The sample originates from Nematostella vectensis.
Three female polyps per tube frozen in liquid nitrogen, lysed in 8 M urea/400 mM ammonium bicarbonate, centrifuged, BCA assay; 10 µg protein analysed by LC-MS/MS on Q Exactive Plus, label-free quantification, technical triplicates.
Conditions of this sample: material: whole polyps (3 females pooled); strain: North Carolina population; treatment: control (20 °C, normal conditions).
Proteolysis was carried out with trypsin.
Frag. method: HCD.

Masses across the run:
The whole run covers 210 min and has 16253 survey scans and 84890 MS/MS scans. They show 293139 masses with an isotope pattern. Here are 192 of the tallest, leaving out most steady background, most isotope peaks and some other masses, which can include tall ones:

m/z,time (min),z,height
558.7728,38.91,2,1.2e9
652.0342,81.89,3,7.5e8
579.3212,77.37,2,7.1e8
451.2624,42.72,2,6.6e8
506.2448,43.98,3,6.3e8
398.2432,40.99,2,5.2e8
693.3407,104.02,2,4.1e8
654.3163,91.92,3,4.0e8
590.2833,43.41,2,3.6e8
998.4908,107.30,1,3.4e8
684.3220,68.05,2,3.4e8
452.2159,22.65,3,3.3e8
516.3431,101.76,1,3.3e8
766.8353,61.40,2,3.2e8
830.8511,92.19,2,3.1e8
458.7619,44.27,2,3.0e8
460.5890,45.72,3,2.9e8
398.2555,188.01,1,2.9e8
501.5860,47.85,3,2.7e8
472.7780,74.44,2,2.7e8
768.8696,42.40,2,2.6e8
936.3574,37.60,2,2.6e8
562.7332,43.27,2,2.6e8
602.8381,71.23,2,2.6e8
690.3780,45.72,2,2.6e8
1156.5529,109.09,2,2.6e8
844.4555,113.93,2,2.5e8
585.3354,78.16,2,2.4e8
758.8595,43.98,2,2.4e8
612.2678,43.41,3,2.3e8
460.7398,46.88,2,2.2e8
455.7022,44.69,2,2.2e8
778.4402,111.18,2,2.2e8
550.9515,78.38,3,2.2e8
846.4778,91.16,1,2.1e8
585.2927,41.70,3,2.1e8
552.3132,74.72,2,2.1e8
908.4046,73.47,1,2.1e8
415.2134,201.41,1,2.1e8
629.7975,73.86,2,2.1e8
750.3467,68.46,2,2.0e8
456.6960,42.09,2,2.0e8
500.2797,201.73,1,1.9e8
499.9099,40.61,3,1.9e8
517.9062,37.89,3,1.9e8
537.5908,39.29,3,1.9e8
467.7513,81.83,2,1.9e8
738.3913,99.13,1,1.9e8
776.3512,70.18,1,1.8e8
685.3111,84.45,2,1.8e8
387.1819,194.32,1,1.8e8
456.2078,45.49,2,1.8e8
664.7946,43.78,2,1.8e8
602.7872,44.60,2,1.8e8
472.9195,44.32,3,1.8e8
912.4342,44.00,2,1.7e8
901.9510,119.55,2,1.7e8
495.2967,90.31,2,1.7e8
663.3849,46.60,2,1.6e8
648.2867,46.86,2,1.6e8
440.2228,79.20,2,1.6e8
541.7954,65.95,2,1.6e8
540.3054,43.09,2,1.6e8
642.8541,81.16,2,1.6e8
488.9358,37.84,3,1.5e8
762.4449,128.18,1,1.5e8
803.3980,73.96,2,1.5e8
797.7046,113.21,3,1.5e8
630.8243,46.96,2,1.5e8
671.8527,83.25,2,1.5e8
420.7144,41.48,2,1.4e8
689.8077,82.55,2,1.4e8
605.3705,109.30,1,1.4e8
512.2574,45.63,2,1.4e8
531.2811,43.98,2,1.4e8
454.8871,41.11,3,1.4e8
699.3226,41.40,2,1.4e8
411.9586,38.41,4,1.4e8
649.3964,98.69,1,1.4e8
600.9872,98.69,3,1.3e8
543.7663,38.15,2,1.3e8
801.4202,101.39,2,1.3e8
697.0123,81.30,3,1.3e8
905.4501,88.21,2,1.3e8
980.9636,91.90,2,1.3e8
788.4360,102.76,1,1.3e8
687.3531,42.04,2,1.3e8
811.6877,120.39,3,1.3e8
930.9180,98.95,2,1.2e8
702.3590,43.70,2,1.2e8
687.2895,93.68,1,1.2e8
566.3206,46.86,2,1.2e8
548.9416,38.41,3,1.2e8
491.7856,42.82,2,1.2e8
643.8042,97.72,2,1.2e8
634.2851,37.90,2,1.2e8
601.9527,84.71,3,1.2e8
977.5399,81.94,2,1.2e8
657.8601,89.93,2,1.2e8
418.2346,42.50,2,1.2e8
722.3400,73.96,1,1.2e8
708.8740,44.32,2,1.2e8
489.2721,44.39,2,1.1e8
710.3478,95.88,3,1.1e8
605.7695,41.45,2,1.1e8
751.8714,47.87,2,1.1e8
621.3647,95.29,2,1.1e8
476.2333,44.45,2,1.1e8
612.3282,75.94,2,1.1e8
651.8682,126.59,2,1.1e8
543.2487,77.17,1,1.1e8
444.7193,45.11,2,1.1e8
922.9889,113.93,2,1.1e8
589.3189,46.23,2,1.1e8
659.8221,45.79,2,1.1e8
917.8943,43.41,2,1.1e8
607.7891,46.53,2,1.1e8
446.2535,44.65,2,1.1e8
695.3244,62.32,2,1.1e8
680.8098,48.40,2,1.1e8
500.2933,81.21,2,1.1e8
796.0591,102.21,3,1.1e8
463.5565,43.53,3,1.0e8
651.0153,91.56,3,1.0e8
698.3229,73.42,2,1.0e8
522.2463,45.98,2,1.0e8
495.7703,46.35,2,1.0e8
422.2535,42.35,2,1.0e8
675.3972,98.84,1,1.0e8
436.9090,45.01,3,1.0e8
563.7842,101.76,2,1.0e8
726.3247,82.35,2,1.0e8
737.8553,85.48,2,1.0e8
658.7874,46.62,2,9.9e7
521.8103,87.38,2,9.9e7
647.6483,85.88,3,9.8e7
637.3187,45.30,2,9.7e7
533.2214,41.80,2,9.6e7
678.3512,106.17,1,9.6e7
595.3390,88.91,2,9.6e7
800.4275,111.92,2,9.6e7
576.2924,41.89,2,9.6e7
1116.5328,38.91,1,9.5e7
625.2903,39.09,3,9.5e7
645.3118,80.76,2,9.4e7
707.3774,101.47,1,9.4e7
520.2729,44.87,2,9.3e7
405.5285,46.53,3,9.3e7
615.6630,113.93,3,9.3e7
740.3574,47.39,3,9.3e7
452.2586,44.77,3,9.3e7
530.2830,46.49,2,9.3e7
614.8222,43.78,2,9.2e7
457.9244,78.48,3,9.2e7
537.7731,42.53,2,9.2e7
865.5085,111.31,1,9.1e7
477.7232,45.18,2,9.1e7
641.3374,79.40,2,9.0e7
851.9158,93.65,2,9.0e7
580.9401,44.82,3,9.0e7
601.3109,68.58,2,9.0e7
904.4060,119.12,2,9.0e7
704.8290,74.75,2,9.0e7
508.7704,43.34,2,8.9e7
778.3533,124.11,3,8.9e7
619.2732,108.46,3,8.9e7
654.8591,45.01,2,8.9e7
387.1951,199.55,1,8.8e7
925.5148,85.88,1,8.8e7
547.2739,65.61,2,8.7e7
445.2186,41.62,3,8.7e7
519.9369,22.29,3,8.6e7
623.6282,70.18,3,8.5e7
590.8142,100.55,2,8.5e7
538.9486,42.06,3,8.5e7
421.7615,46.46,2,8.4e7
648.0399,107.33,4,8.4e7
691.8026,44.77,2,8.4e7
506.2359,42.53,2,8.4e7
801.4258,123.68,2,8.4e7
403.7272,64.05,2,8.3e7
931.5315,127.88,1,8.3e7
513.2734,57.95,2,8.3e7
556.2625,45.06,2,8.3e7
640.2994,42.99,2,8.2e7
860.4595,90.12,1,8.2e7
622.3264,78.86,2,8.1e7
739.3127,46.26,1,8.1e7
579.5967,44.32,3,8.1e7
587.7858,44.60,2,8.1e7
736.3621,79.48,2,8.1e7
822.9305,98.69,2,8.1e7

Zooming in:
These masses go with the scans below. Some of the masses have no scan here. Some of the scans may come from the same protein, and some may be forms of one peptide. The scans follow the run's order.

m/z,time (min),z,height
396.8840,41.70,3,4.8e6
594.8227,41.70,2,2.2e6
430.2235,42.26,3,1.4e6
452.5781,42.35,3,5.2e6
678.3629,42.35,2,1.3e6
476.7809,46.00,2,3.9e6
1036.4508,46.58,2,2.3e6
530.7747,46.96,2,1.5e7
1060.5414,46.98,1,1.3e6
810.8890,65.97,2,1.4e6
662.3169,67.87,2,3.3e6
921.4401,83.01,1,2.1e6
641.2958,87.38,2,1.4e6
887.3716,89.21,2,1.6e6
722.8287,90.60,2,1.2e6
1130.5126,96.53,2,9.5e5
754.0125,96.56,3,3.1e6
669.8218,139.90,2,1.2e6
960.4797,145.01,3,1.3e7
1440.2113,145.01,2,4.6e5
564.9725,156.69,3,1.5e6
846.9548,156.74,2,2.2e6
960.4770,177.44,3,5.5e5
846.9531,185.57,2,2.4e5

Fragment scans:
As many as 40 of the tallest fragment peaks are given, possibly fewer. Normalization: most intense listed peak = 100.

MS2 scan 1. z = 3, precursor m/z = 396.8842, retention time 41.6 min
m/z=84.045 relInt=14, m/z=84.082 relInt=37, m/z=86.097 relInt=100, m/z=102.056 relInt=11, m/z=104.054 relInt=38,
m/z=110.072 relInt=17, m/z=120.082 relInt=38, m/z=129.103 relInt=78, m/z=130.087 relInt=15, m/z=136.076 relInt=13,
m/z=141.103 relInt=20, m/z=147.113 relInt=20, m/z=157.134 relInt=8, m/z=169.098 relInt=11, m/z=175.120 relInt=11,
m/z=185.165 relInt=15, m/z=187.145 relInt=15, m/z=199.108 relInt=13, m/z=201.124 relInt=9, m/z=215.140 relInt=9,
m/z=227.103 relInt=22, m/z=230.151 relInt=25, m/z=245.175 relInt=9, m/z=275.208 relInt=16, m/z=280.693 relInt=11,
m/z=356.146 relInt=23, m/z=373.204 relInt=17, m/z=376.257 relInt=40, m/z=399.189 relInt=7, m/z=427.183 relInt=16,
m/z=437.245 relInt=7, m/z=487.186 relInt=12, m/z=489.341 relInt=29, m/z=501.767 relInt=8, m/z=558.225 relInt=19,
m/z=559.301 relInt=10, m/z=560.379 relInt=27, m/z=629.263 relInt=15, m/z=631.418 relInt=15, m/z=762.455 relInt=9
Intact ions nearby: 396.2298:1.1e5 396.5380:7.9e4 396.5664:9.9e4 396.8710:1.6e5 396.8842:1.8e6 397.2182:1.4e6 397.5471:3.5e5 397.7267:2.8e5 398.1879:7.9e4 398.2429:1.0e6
Best candidate: APEEMAALTKK
Estimated probability: 99%
Assigned peaks: y1 +K (147.11), y2 +K (275.21), y3 +T (376.26), y4 +L (489.34), y4++ (245.18), y5 +A (560.38), y5++ (280.69), y6 +A (631.42), y7 +M (762.46), y10++ +PEE (559.30), y10+++ (373.20), b2 +AP (169.10), b4 +EE (427.18), b5 +M (558.23), b6 +A (629.26), y1-H2O (129.10), y1-NH3 (130.09), y8-H2O++ (437.25), y9-H2O++ (501.77), a2 (141.10), a4 (399.19), int. LT-CO (187.15), int. PE-CO (199.11), int. LT (215.14), int. PE (227.10), int. TK (230.15), int. PEE (356.15), int. PEEM (487.19), immonium E-H2O (84.05), immonium K-NH3 (84.08), immonium L/I (86.10), immonium E (102.06), immonium M (104.05)

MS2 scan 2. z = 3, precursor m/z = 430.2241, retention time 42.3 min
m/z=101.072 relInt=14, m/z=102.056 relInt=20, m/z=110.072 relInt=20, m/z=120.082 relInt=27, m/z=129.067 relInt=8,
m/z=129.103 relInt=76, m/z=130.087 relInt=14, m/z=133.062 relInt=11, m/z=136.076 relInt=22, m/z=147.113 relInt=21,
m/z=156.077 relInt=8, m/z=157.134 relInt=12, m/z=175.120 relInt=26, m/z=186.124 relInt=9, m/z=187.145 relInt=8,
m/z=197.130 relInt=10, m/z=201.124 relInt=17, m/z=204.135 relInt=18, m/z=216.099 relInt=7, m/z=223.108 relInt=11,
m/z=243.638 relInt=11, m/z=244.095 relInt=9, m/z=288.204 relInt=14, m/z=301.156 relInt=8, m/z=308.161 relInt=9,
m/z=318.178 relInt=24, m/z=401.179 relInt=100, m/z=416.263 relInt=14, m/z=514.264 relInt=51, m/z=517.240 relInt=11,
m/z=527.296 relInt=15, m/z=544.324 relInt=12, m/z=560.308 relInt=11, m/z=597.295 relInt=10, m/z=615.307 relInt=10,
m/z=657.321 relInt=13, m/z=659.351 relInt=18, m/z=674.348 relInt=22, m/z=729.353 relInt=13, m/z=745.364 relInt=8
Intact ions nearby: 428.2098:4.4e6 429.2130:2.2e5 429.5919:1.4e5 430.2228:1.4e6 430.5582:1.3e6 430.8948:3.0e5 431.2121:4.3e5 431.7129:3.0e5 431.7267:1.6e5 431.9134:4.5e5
Best candidate: REDITNELNGK
Estimated probability: 99%
Assigned peaks: y1 +K (147.11), y2 +G (204.14), y3 +N (318.18), y5 +EL (560.31), y6 +N (674.35), b3 +RED (401.18), b4 +I (514.26), b5 +T (615.31), b5++ (308.16), b6 +N (729.35), y1-H2O (129.10), y1-NH3 (130.09), y2-H2O (186.12), y6-NH3 (657.32), b5-H2O (597.30), int. TN (216.10), int. NE (244.10), immonium E (102.06)

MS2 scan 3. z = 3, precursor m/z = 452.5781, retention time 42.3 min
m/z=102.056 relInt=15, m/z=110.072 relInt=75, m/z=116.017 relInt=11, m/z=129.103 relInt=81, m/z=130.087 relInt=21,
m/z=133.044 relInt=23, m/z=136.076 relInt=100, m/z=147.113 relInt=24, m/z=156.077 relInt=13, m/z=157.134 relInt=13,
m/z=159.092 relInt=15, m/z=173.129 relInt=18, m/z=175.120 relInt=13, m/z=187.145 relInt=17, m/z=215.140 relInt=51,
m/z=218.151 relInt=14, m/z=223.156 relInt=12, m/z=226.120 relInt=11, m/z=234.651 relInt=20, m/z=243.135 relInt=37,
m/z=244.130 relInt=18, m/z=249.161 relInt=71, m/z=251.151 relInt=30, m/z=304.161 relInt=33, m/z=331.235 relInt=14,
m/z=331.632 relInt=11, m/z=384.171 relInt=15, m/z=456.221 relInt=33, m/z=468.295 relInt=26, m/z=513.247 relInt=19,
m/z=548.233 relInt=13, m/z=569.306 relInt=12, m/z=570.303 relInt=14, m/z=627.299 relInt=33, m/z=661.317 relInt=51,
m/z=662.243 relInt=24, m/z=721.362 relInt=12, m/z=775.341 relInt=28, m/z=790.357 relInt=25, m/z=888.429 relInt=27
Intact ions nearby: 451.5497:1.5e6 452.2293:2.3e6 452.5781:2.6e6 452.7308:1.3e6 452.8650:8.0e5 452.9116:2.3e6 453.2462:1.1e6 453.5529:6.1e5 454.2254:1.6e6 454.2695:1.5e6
Best candidate: C[Carbamidomethyl]SREELIHLAK
Estimated probability: 99%
Assigned peaks: y1 +K (147.11), y2 +A (218.15), y3 +L (331.24), y4 +H (468.30), y4++ (234.65), b5++ (331.63), b6 +L (775.34), b7 +I (888.43), b8++ +H (513.25), y1-H2O (129.10), y1-NH3 (130.09), a1 (133.04), immonium E (102.06), immonium H (110.07)

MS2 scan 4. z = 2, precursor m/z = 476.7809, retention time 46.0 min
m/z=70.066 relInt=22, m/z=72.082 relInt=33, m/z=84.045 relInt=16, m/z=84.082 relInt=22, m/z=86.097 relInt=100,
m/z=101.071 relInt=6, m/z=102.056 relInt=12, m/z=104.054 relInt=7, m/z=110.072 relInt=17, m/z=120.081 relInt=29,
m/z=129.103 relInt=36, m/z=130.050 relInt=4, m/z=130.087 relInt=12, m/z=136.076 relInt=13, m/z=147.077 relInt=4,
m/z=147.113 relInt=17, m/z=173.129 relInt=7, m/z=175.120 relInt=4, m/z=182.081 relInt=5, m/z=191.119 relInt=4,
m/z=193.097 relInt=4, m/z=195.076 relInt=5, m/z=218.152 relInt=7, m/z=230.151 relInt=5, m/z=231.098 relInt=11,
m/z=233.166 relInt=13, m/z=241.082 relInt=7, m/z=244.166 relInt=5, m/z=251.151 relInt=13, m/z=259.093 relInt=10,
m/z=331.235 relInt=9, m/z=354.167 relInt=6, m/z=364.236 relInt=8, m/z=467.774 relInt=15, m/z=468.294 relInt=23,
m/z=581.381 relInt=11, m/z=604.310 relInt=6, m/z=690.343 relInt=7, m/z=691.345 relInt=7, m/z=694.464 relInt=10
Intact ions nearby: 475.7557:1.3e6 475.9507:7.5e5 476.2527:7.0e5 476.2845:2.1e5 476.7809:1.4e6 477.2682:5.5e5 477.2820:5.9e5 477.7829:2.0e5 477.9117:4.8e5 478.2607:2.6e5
Compared with scan 3, this peptide measures about 403.17 Da lighter. Shared peaks include scan 3's y1, y2, y3 and y4.
Best candidate: EELIHLAK
Estimated probability: 99%
Assigned peaks: y1 +K (147.11), y2 +A (218.15), y3 +L (331.24), y4 +H (468.29), y5 +I (581.38), y6 +L (694.46), b2 +EE (259.09), y1-H2O (129.10), y1-NH3 (130.09), b2-H2O (241.08), b3-H2O (354.17), b5-H2O (604.31), a1 (102.06), a2 (231.10), precursor-H2O++ (467.77), int. IH (251.15), int. LIH (364.24), immonium E-H2O (84.05), immonium K-NH3 (84.08), immonium L/I (86.10), immonium H (110.07)

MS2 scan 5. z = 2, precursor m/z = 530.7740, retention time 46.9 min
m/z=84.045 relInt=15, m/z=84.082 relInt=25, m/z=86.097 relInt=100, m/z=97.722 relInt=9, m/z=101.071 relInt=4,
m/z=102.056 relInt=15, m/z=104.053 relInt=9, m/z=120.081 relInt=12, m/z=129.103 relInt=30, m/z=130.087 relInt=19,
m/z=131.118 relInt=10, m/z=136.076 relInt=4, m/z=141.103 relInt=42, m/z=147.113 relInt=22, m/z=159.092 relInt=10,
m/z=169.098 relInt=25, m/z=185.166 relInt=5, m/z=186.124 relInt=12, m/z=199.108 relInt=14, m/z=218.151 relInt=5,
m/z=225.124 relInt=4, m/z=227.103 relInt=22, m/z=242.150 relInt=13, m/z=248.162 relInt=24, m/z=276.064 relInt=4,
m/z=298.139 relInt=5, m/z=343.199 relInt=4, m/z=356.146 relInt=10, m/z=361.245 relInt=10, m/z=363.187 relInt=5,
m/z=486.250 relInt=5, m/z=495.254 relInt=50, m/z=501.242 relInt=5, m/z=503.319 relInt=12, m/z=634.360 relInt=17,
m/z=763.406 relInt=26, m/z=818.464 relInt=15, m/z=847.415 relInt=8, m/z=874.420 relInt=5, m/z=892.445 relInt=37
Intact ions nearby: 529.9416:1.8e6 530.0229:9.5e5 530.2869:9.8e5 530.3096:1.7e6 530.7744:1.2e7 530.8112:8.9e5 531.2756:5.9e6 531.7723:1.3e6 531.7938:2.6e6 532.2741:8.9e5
Compared with scan 1, this peptide measures about 128.10 Da lighter. Recurring here: that scan's b2 and y1. Shifted by that mass, divided by the ion's charge: that scan's y3 to 248.16 (y2 here), y4 to 361.25 (y3 here), y6 to 503.32 (y5 here), y7 to 634.36 (y6 here), y10++ to 495.25 (y9++ here).
Best candidate: APEEMAALTK
Estimated probability: 99%
Assigned peaks: y1 +K (147.11), y2 +T (248.16), y3 +L (361.25), y5 +AA (503.32), y6 +M (634.36), y7 +E (763.41), y8 +E (892.45), y9++ +P (495.25), b2 +AP (169.10), b3 +E (298.14), y1-H2O (129.10), y1-NH3 (130.09), y9-H2O++ (486.25), a2 (141.10), int. PE-CO (199.11), int. PE (227.10), int. PEE (356.15), immonium E-H2O (84.05), immonium K-NH3 (84.08), immonium L/I (86.10), immonium E (102.06), immonium M (104.05)

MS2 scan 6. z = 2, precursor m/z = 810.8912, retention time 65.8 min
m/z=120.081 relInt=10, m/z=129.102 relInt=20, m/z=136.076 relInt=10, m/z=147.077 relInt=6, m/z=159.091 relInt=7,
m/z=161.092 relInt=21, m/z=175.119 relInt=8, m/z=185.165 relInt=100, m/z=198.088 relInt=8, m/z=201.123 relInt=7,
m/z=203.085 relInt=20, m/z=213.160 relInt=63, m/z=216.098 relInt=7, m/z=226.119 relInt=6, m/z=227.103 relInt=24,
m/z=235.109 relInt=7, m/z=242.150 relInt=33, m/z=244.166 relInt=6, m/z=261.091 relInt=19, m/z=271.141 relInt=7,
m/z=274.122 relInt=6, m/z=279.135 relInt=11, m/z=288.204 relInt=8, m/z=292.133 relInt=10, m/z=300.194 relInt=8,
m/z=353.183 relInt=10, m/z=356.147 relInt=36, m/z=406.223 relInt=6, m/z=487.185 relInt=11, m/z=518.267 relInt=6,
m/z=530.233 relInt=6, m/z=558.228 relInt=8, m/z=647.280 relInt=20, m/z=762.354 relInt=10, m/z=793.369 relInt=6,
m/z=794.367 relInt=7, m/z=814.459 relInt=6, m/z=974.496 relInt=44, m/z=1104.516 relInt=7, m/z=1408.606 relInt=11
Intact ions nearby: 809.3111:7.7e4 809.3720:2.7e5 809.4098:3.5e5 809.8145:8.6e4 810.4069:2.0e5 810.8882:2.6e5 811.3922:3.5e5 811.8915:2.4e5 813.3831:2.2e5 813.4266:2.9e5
Best candidate: VISSMEQKAPEEMAA
Estimated probability: 80%
Assigned peaks: y2 +AA (161.09), y3 +M (292.13), y6 +PEE (647.28), y13 (1408.61), b2 +VI (213.16), b3 +S (300.19), b5 +SM (518.27), b9 (974.50), y3-H2O (274.12), a2 (185.17), int. IS (201.12), int. MA (203.09), int. PE (227.10), int. ME (261.09), int. PEE (356.15), int. PEEM (487.19), int. PEEMA (558.23)

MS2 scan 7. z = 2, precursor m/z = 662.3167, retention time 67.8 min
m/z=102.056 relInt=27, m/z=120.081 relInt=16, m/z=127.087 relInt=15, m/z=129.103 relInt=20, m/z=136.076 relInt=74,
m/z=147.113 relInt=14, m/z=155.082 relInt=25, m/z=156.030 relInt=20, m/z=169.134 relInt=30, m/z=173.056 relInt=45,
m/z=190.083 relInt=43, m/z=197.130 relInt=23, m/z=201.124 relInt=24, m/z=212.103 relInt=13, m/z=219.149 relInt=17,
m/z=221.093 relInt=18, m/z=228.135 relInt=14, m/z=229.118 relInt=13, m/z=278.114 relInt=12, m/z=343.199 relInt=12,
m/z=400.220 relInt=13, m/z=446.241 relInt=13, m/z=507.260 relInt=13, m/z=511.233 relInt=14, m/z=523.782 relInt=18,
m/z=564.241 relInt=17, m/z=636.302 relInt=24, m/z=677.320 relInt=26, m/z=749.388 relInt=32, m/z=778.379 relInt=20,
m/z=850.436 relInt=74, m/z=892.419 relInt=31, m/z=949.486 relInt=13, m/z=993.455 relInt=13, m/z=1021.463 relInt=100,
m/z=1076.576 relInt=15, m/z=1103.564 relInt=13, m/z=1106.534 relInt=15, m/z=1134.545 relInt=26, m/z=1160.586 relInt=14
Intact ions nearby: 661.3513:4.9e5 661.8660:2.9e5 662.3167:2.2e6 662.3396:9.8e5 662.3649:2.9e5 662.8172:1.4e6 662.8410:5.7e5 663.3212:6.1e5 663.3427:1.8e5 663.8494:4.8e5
Best candidate: YREDITNELNG
Estimated probability: 99%
Assigned peaks: y2 +NG (190.08), b4 (564.24), b5 +I (677.32), b6 +T (778.38), b7 +N (892.42), b8 +E (1021.46), b8++ (511.23), b9 +L (1134.55), y2-NH3 (173.06), int. DI-CO (201.12), int. LN (228.14), int. DI (229.12), immonium E (102.06), immonium Y (136.08)

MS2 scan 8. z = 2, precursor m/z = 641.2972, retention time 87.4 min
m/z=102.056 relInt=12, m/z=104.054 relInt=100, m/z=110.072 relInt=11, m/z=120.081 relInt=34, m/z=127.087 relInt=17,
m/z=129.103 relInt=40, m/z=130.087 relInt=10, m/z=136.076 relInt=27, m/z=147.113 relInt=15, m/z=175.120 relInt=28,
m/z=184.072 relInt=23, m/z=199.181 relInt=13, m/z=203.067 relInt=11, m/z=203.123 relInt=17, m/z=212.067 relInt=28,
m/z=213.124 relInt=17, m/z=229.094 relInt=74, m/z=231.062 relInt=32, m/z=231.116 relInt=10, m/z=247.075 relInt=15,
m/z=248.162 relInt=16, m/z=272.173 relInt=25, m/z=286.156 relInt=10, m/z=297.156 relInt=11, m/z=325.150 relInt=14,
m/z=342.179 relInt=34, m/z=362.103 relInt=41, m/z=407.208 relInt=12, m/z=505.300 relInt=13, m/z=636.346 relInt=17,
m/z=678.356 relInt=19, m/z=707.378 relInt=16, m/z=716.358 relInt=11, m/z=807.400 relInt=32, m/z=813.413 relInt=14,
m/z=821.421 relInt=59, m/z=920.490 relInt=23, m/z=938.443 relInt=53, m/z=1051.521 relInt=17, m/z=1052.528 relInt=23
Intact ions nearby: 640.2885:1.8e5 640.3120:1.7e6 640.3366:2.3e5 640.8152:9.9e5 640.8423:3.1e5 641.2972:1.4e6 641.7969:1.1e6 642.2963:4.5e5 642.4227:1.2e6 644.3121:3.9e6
Best candidate: DDMVNAMSAVTK
Estimated probability: 99%
Assigned peaks: y1 +K (147.11), y2 +T (248.16), y5 +SAV (505.30), y6 +M (636.35), y7 +A (707.38), y8 +N (821.42), y9 +V (920.49), b2 +DD (231.06), b3 +M (362.10), y1-H2O (129.10), y1-NH3 (130.09), a2 (203.07), immonium M (104.05)

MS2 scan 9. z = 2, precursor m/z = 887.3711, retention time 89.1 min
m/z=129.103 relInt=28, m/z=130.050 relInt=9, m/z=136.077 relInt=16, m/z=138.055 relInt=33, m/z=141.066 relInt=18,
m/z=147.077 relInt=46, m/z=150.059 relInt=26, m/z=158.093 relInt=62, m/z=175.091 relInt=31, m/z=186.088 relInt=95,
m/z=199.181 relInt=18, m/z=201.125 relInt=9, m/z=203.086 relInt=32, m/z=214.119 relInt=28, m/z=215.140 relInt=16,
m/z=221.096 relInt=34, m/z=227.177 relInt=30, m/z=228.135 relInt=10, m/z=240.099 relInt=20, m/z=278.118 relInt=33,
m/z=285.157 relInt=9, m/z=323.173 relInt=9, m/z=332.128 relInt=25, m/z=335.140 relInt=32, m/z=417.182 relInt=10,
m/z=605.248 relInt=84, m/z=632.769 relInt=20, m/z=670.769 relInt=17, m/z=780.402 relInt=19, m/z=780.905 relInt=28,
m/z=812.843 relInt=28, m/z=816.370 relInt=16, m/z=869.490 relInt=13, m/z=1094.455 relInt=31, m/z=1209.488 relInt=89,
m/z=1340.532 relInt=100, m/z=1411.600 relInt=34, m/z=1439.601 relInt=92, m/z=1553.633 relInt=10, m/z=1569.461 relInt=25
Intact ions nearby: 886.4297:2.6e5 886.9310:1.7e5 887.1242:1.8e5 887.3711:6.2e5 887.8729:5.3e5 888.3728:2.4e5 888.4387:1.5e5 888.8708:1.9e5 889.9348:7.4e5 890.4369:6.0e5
Best candidate: MAEQAERYDDMVNAM
Estimated probability: 99%
Assigned peaks: y1 +M (150.06), y2 +A (221.10), y3 +N (335.14), b2 +MA (203.09), b3 +E (332.13), b7 (816.37), b9 +YD (1094.46), b10 +D (1209.49), b10++ (605.25), b11 +M (1340.53), b11++ (670.77), b12 +V (1439.60), b13 +N (1553.63), b14++ +A (812.84), y4-NH3 (417.18), a2 (175.09), a12 (1411.60), int. NA-CO (158.09), int. NA (186.09), int. VN (214.12), int. VNA (285.16), immonium Y (136.08)

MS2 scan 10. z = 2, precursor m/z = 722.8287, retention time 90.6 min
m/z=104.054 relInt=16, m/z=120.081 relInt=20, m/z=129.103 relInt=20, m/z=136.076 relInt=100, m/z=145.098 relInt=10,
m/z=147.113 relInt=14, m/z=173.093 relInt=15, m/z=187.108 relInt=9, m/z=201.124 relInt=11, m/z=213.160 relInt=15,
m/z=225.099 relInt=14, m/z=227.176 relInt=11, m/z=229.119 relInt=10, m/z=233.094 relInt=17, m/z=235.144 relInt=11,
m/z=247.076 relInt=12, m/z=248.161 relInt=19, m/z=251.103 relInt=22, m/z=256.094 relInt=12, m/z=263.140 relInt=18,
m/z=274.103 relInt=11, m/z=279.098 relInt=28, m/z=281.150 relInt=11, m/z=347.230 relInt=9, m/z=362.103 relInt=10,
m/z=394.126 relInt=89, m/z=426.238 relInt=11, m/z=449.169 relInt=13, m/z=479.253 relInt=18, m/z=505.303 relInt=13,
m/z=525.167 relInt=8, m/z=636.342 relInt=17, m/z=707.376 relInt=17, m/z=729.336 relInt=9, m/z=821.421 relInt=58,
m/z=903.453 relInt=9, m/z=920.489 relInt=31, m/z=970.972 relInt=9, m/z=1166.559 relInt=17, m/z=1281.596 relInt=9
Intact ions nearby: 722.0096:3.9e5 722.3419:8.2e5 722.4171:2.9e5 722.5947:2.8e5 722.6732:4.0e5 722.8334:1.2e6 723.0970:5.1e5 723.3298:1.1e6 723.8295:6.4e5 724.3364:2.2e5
Compared with scan 8, this peptide measures about 163.06 Da heavier. The peaks in common include scan 8's y1, y2, y5, y6, y7, y8 and y9. Shifted by that mass: that scan's b2 to 394.13 (b3 here), b3 to 525.17 (b4 here).
Best candidate: YDDMVNAMSAVTK
Estimated probability: 99%
Assigned peaks: y1 +K (147.11), y2 +T (248.16), y3 +V (347.23), y5 +SA (505.30), y6 +M (636.34), y7 +A (707.38), y8 +N (821.42), y9 +V (920.49), y11 +DM (1166.56), y12 +D (1281.60), b2 +YD (279.10), b3 +D (394.13), b4 +M (525.17), y1-H2O (129.10), a2 (251.10), int. VT (201.12), int. DM (247.08), int. DDM (362.10), immonium M (104.05), immonium Y (136.08)

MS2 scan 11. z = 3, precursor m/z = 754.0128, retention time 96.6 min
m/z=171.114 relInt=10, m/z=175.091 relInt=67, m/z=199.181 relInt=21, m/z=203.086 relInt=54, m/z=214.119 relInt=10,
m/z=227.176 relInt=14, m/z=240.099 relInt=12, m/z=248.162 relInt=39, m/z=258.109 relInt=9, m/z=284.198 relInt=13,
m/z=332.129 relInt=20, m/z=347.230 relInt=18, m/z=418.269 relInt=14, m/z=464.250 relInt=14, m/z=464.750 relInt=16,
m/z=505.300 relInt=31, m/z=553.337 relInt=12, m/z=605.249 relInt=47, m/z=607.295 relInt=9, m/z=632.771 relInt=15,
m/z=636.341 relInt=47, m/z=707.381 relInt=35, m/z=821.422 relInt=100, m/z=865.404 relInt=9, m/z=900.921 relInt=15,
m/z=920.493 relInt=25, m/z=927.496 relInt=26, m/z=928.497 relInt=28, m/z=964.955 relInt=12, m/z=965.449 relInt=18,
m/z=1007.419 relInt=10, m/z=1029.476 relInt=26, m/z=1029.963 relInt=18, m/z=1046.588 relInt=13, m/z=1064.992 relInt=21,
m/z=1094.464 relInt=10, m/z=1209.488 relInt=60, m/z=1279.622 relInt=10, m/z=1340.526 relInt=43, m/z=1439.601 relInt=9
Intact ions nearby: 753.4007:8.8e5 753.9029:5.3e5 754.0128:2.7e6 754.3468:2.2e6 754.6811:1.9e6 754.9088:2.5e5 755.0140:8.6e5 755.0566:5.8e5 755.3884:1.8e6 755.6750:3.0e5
Relative to scan 9, this peptide measures about 486.29 Da heavier. Recurring here: that scan's b2, b3, b9, b10, b10++, b11 and b12. Moved by the same mass: that scan's y1 to 636.34 (y6 here), y2 to 707.38 (y7 here), y3 to 821.42 (y8 here).
Best candidate: MAEQAERYDDMVNAMSAVTK
Estimated probability: 99%
Assigned peaks: y2 +TK (248.16), y3 +V (347.23), y4 +A (418.27), y5 +S (505.30), y6 +M (636.34), y7 +A (707.38), y8 +N (821.42), y9 +V (920.49), y15++ (865.40), y16++ +A (900.92), y17++ +Q (964.96), y18++ +E (1029.48), y19++ +A (1064.99), b2 +MA (203.09), b3 +E (332.13), b9 (1094.46), b10 +D (1209.49), b10++ (605.25), b11 +M (1340.53), b12 +V (1439.60), a2 (175.09), int. AV (171.11), int. VN (214.12), int. EQ-H2O (240.10), int. EQ (258.11), y17++ 13C (965.45)

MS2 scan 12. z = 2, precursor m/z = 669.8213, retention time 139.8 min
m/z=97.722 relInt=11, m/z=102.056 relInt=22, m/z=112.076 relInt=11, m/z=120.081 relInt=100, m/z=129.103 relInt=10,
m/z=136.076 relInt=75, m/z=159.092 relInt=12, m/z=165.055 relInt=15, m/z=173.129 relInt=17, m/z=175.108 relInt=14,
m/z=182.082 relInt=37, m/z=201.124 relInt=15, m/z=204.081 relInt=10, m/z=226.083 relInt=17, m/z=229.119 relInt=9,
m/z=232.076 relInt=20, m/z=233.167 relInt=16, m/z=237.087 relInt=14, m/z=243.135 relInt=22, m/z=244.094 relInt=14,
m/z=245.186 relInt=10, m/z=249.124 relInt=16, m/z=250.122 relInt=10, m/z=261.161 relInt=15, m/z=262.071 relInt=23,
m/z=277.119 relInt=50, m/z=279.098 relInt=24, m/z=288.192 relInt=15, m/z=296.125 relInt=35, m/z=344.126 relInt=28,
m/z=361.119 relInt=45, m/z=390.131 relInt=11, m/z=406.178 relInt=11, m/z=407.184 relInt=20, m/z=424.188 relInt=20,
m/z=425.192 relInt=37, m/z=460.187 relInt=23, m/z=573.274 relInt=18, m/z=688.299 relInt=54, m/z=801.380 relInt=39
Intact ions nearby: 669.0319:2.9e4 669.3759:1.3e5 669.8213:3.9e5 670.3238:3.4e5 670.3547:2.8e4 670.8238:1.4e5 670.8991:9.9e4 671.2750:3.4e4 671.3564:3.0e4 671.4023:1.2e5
Best candidate: C[Carbamidomethyl]AEVLDILENY
Estimated probability: 99%
Assigned peaks: y1 +Y (182.08), y2 +N (296.13), b2 +C[Carbamidomethyl]A (232.08), b3 +E (361.12), b4 +V (460.19), b5 +L (573.27), b6 +D (688.30), b7 +I (801.38), y2-NH3 (279.10), a2 (204.08), immonium E (102.06), immonium Y (136.08)

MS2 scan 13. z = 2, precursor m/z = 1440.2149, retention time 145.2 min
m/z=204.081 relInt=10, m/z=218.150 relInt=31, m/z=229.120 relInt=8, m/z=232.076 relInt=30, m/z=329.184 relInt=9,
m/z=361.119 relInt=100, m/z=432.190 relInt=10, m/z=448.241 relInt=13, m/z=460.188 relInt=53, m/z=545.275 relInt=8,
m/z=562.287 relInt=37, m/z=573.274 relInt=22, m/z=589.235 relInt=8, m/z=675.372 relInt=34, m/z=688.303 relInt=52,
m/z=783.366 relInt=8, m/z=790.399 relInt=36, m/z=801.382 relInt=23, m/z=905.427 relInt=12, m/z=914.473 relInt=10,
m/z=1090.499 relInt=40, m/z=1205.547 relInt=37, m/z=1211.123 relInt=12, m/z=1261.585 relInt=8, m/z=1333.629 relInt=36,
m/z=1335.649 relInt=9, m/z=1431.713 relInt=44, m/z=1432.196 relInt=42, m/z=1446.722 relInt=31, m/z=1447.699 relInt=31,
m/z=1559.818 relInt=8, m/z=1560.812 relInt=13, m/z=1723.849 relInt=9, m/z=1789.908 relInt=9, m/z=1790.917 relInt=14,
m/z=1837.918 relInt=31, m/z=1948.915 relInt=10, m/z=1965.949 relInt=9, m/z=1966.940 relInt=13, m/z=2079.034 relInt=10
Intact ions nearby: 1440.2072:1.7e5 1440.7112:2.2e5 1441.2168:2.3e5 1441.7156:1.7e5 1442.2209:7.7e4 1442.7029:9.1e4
Against scan 12, this peptide measures about 1540.79 Da heavier. Shared peaks include scan 12's b2, b3, b4, b5, b6 and b7.
Best candidate: C[Carbamidomethyl]AEVLDILENYLLKDGQDDINTEAK
Estimated probability: 99%
Assigned peaks: y2 +AK (218.15), y4 +TE (448.24), y5 +N (562.29), y6 +I (675.37), y7 +D (790.40), y8 +D (905.43), y10 +GQ (1090.50), y11 +D (1205.55), y12 +K (1333.63), y13 +L (1446.72), y14 +L (1559.82), y17 +ENY (1965.95), y18 +L (2079.03), b2 +C[Carbamidomethyl]A (232.08), b3 +E (361.12), b4 +V (460.19), b5 +L (573.27), b6 +D (688.30), b7 +I (801.38), b8 +L (914.47), b15 (1789.91), y3-H2O (329.18), y17-NH3 (1948.92), b7-H2O (783.37), a2 (204.08), a4 (432.19), a5 (545.28), precursor-NH3++ (1431.71), int. EV (229.12), y14 13C (1560.81), b15 13C (1790.92), y17 13C (1966.94)

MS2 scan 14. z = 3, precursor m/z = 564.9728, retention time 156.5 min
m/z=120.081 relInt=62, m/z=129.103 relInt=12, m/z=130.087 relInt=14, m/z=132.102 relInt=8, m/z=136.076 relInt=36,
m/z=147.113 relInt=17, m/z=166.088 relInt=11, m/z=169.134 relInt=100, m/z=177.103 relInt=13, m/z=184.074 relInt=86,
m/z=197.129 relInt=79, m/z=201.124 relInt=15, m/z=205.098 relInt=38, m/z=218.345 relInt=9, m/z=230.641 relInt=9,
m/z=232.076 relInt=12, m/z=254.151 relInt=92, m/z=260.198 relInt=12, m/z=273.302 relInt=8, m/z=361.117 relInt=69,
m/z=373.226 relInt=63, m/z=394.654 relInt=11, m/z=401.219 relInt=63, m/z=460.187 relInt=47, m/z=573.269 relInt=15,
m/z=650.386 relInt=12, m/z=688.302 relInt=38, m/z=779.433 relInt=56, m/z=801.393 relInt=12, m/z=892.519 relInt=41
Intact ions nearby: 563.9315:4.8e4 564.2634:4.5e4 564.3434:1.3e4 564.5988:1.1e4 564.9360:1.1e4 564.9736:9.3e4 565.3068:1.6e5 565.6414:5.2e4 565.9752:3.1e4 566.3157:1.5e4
Against scan 12, the neutral mass is about 354.27 Da heavier. The peaks in common include that scan's b2, b3, b4, b5, b6 and b7. Moved by the same mass: that scan's y2 to 650.39 (y5 here).
Best candidate: C[Carbamidomethyl]AEVLDILENYLLK
Estimated probability: 99%
Assigned peaks: y1 +K (147.11), y2 +L (260.20), y5 +NYL (650.39), y6 +E (779.43), y7 +L (892.52), b2 +C[Carbamidomethyl]A (232.08), b3 +E (361.12), b4 +V (460.19), b5 +L (573.27), b6 +D (688.30), b7 +I (801.39), y1-H2O (129.10), y1-NH3 (130.09), immonium Y (136.08)

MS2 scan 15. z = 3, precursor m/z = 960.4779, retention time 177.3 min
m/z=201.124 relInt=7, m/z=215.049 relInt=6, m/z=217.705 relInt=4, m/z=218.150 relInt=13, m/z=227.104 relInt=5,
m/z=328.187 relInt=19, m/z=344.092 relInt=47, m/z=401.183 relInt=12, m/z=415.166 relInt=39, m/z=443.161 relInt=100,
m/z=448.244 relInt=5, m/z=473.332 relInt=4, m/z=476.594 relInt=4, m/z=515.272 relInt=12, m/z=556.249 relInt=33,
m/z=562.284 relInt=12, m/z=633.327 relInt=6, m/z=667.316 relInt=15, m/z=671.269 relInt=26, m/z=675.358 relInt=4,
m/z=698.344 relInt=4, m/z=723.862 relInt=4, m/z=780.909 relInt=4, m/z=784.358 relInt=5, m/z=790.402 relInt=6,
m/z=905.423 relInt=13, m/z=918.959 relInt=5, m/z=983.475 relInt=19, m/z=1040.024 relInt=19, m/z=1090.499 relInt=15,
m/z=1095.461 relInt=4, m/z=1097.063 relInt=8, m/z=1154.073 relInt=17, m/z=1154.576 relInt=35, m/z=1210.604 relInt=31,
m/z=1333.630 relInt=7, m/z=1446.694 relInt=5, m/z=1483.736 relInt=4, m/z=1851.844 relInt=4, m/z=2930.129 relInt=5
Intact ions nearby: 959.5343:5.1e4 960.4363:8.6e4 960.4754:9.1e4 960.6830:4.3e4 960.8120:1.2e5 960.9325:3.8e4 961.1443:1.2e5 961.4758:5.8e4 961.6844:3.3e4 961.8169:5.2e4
The same neutral mass as scan 13, at another charge, but 32 min later. Recurring here: scan 13's y4, y5, y6, y7, y8, y10, y12 and y13.
Best candidate: C[Carbamidomethyl]AEVLDILENYLLKDGQDDINTEAK
Estimated probability: 99%
Assigned peaks: y2 +AK (218.15), y4 +TE (448.24), y5 +N (562.28), y6 +I (675.36), y7 +D (790.40), y8 +D (905.42), y10 +GQ (1090.50), y12 +KD (1333.63), y12++ (667.32), y13 +L (1446.69), y13++ (723.86), y16++ +NYL (918.96), y17++ +E (983.48), y18++ +L (1040.02), y20++ +DI (1154.07), y21++ +L (1210.60), y2-NH3 (201.12), int. VLD (328.19), y20++ 13C (1154.58)

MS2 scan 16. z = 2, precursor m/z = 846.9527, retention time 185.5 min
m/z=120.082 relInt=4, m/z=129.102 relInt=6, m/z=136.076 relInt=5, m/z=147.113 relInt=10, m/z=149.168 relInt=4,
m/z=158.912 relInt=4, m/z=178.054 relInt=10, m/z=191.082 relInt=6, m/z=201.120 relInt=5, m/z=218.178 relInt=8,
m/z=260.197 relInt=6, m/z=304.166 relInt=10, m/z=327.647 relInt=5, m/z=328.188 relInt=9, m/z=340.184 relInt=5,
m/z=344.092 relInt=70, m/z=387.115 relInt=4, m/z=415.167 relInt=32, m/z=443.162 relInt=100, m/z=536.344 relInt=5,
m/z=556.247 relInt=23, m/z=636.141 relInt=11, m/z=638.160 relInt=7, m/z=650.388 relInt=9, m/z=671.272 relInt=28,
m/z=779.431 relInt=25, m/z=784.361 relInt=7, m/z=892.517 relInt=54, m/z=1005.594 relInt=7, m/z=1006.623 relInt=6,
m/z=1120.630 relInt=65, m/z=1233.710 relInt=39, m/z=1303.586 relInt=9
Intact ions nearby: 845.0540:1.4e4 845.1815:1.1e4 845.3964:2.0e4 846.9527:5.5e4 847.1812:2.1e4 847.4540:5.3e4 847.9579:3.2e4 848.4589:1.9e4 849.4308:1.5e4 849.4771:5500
The same neutral mass as scan 14, at another charge, but 29 min later. The peaks in common include scan 14's y1, y2, y5, y6 and y7.
Best candidate: C[Carbamidomethyl]AEVLDILENYLLK
Estimated probability: 99%
Assigned peaks: y1 +K (147.11), y2 +L (260.20), y4 +YL (536.34), y5 +N (650.39), y6 +E (779.43), y7 +L (892.52), y8 +I (1005.59), y9 +D (1120.63), y10 +L (1233.71), y1-H2O (129.10), b11-NH3 (1303.59), int. VLD (328.19), immonium Y (136.08)

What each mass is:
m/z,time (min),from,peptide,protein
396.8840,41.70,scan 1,APEEMAALTKK,14-3-3 domain-containing protein (A7S252)
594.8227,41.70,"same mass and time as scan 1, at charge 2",APEEMAALTKK,14-3-3 domain-containing protein (A7S252)
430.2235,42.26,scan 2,REDITNELNGK,14-3-3 domain-containing protein (A7S252)
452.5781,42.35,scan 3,C[Carbamidomethyl]SREELIHLAK,14-3-3 domain-containing protein (A7S252)
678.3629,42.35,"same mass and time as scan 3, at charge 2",C[Carbamidomethyl]SREELIHLAK,14-3-3 domain-containing protein (A7S252)
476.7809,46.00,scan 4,EELIHLAK,14-3-3 domain-containing protein (A7S252)
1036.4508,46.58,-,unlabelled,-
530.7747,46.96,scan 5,APEEMAALTK,14-3-3 domain-containing protein (A7S252)
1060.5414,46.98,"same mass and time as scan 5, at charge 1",APEEMAALTK,14-3-3 domain-containing protein (A7S252)
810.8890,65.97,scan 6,VISSMEQKAPEEMAA (uncertain),"14-3-3 domain-containing protein (A7S252), if the peptide is right"
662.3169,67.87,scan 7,YREDITNELNG,14-3-3 domain-containing protein (A7S252)
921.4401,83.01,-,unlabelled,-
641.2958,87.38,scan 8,DDMVNAMSAVTK,14-3-3 domain-containing protein (A7S252)
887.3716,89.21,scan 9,MAEQAERYDDMVNAM,14-3-3 domain-containing protein (A7S252)
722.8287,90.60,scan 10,YDDMVNAMSAVTK,14-3-3 domain-containing protein (A7S252)
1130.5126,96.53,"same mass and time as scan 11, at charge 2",MAEQAERYDDMVNAMSAVTK,14-3-3 domain-containing protein (A7S252)
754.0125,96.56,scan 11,MAEQAERYDDMVNAMSAVTK,14-3-3 domain-containing protein (A7S252)
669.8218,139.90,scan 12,C[Carbamidomethyl]AEVLDILENY,14-3-3 domain-containing protein (A7S252)
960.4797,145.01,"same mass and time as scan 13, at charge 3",C[Carbamidomethyl]AEVLDILENYLLKDGQDDINTEAK,14-3-3 domain-containing protein (A7S252)
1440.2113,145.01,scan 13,C[Carbamidomethyl]AEVLDILENYLLKDGQDDINTEAK,14-3-3 domain-containing protein (A7S252)
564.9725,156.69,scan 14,C[Carbamidomethyl]AEVLDILENYLLK,14-3-3 domain-containing protein (A7S252)
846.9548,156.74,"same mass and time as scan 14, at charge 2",C[Carbamidomethyl]AEVLDILENYLLK,14-3-3 domain-containing protein (A7S252)
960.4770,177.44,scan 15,C[Carbamidomethyl]AEVLDILENYLLKDGQDDINTEAK,14-3-3 domain-containing protein (A7S252)
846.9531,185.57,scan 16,C[Carbamidomethyl]AEVLDILENYLLK,14-3-3 domain-containing protein (A7S252)

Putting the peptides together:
- Scans 1, 2, 3, 4, 5, 7, 8, 9, 10, 11, 12, 13, 14, 15 and 16: 13 peptides of 14-3-3 domain-containing protein (NEMVEDRAFT_v1g165473, A7S252). These scans cover residues 9-39 and 77-124 of its 248 residues. Scan 6 may belong here too.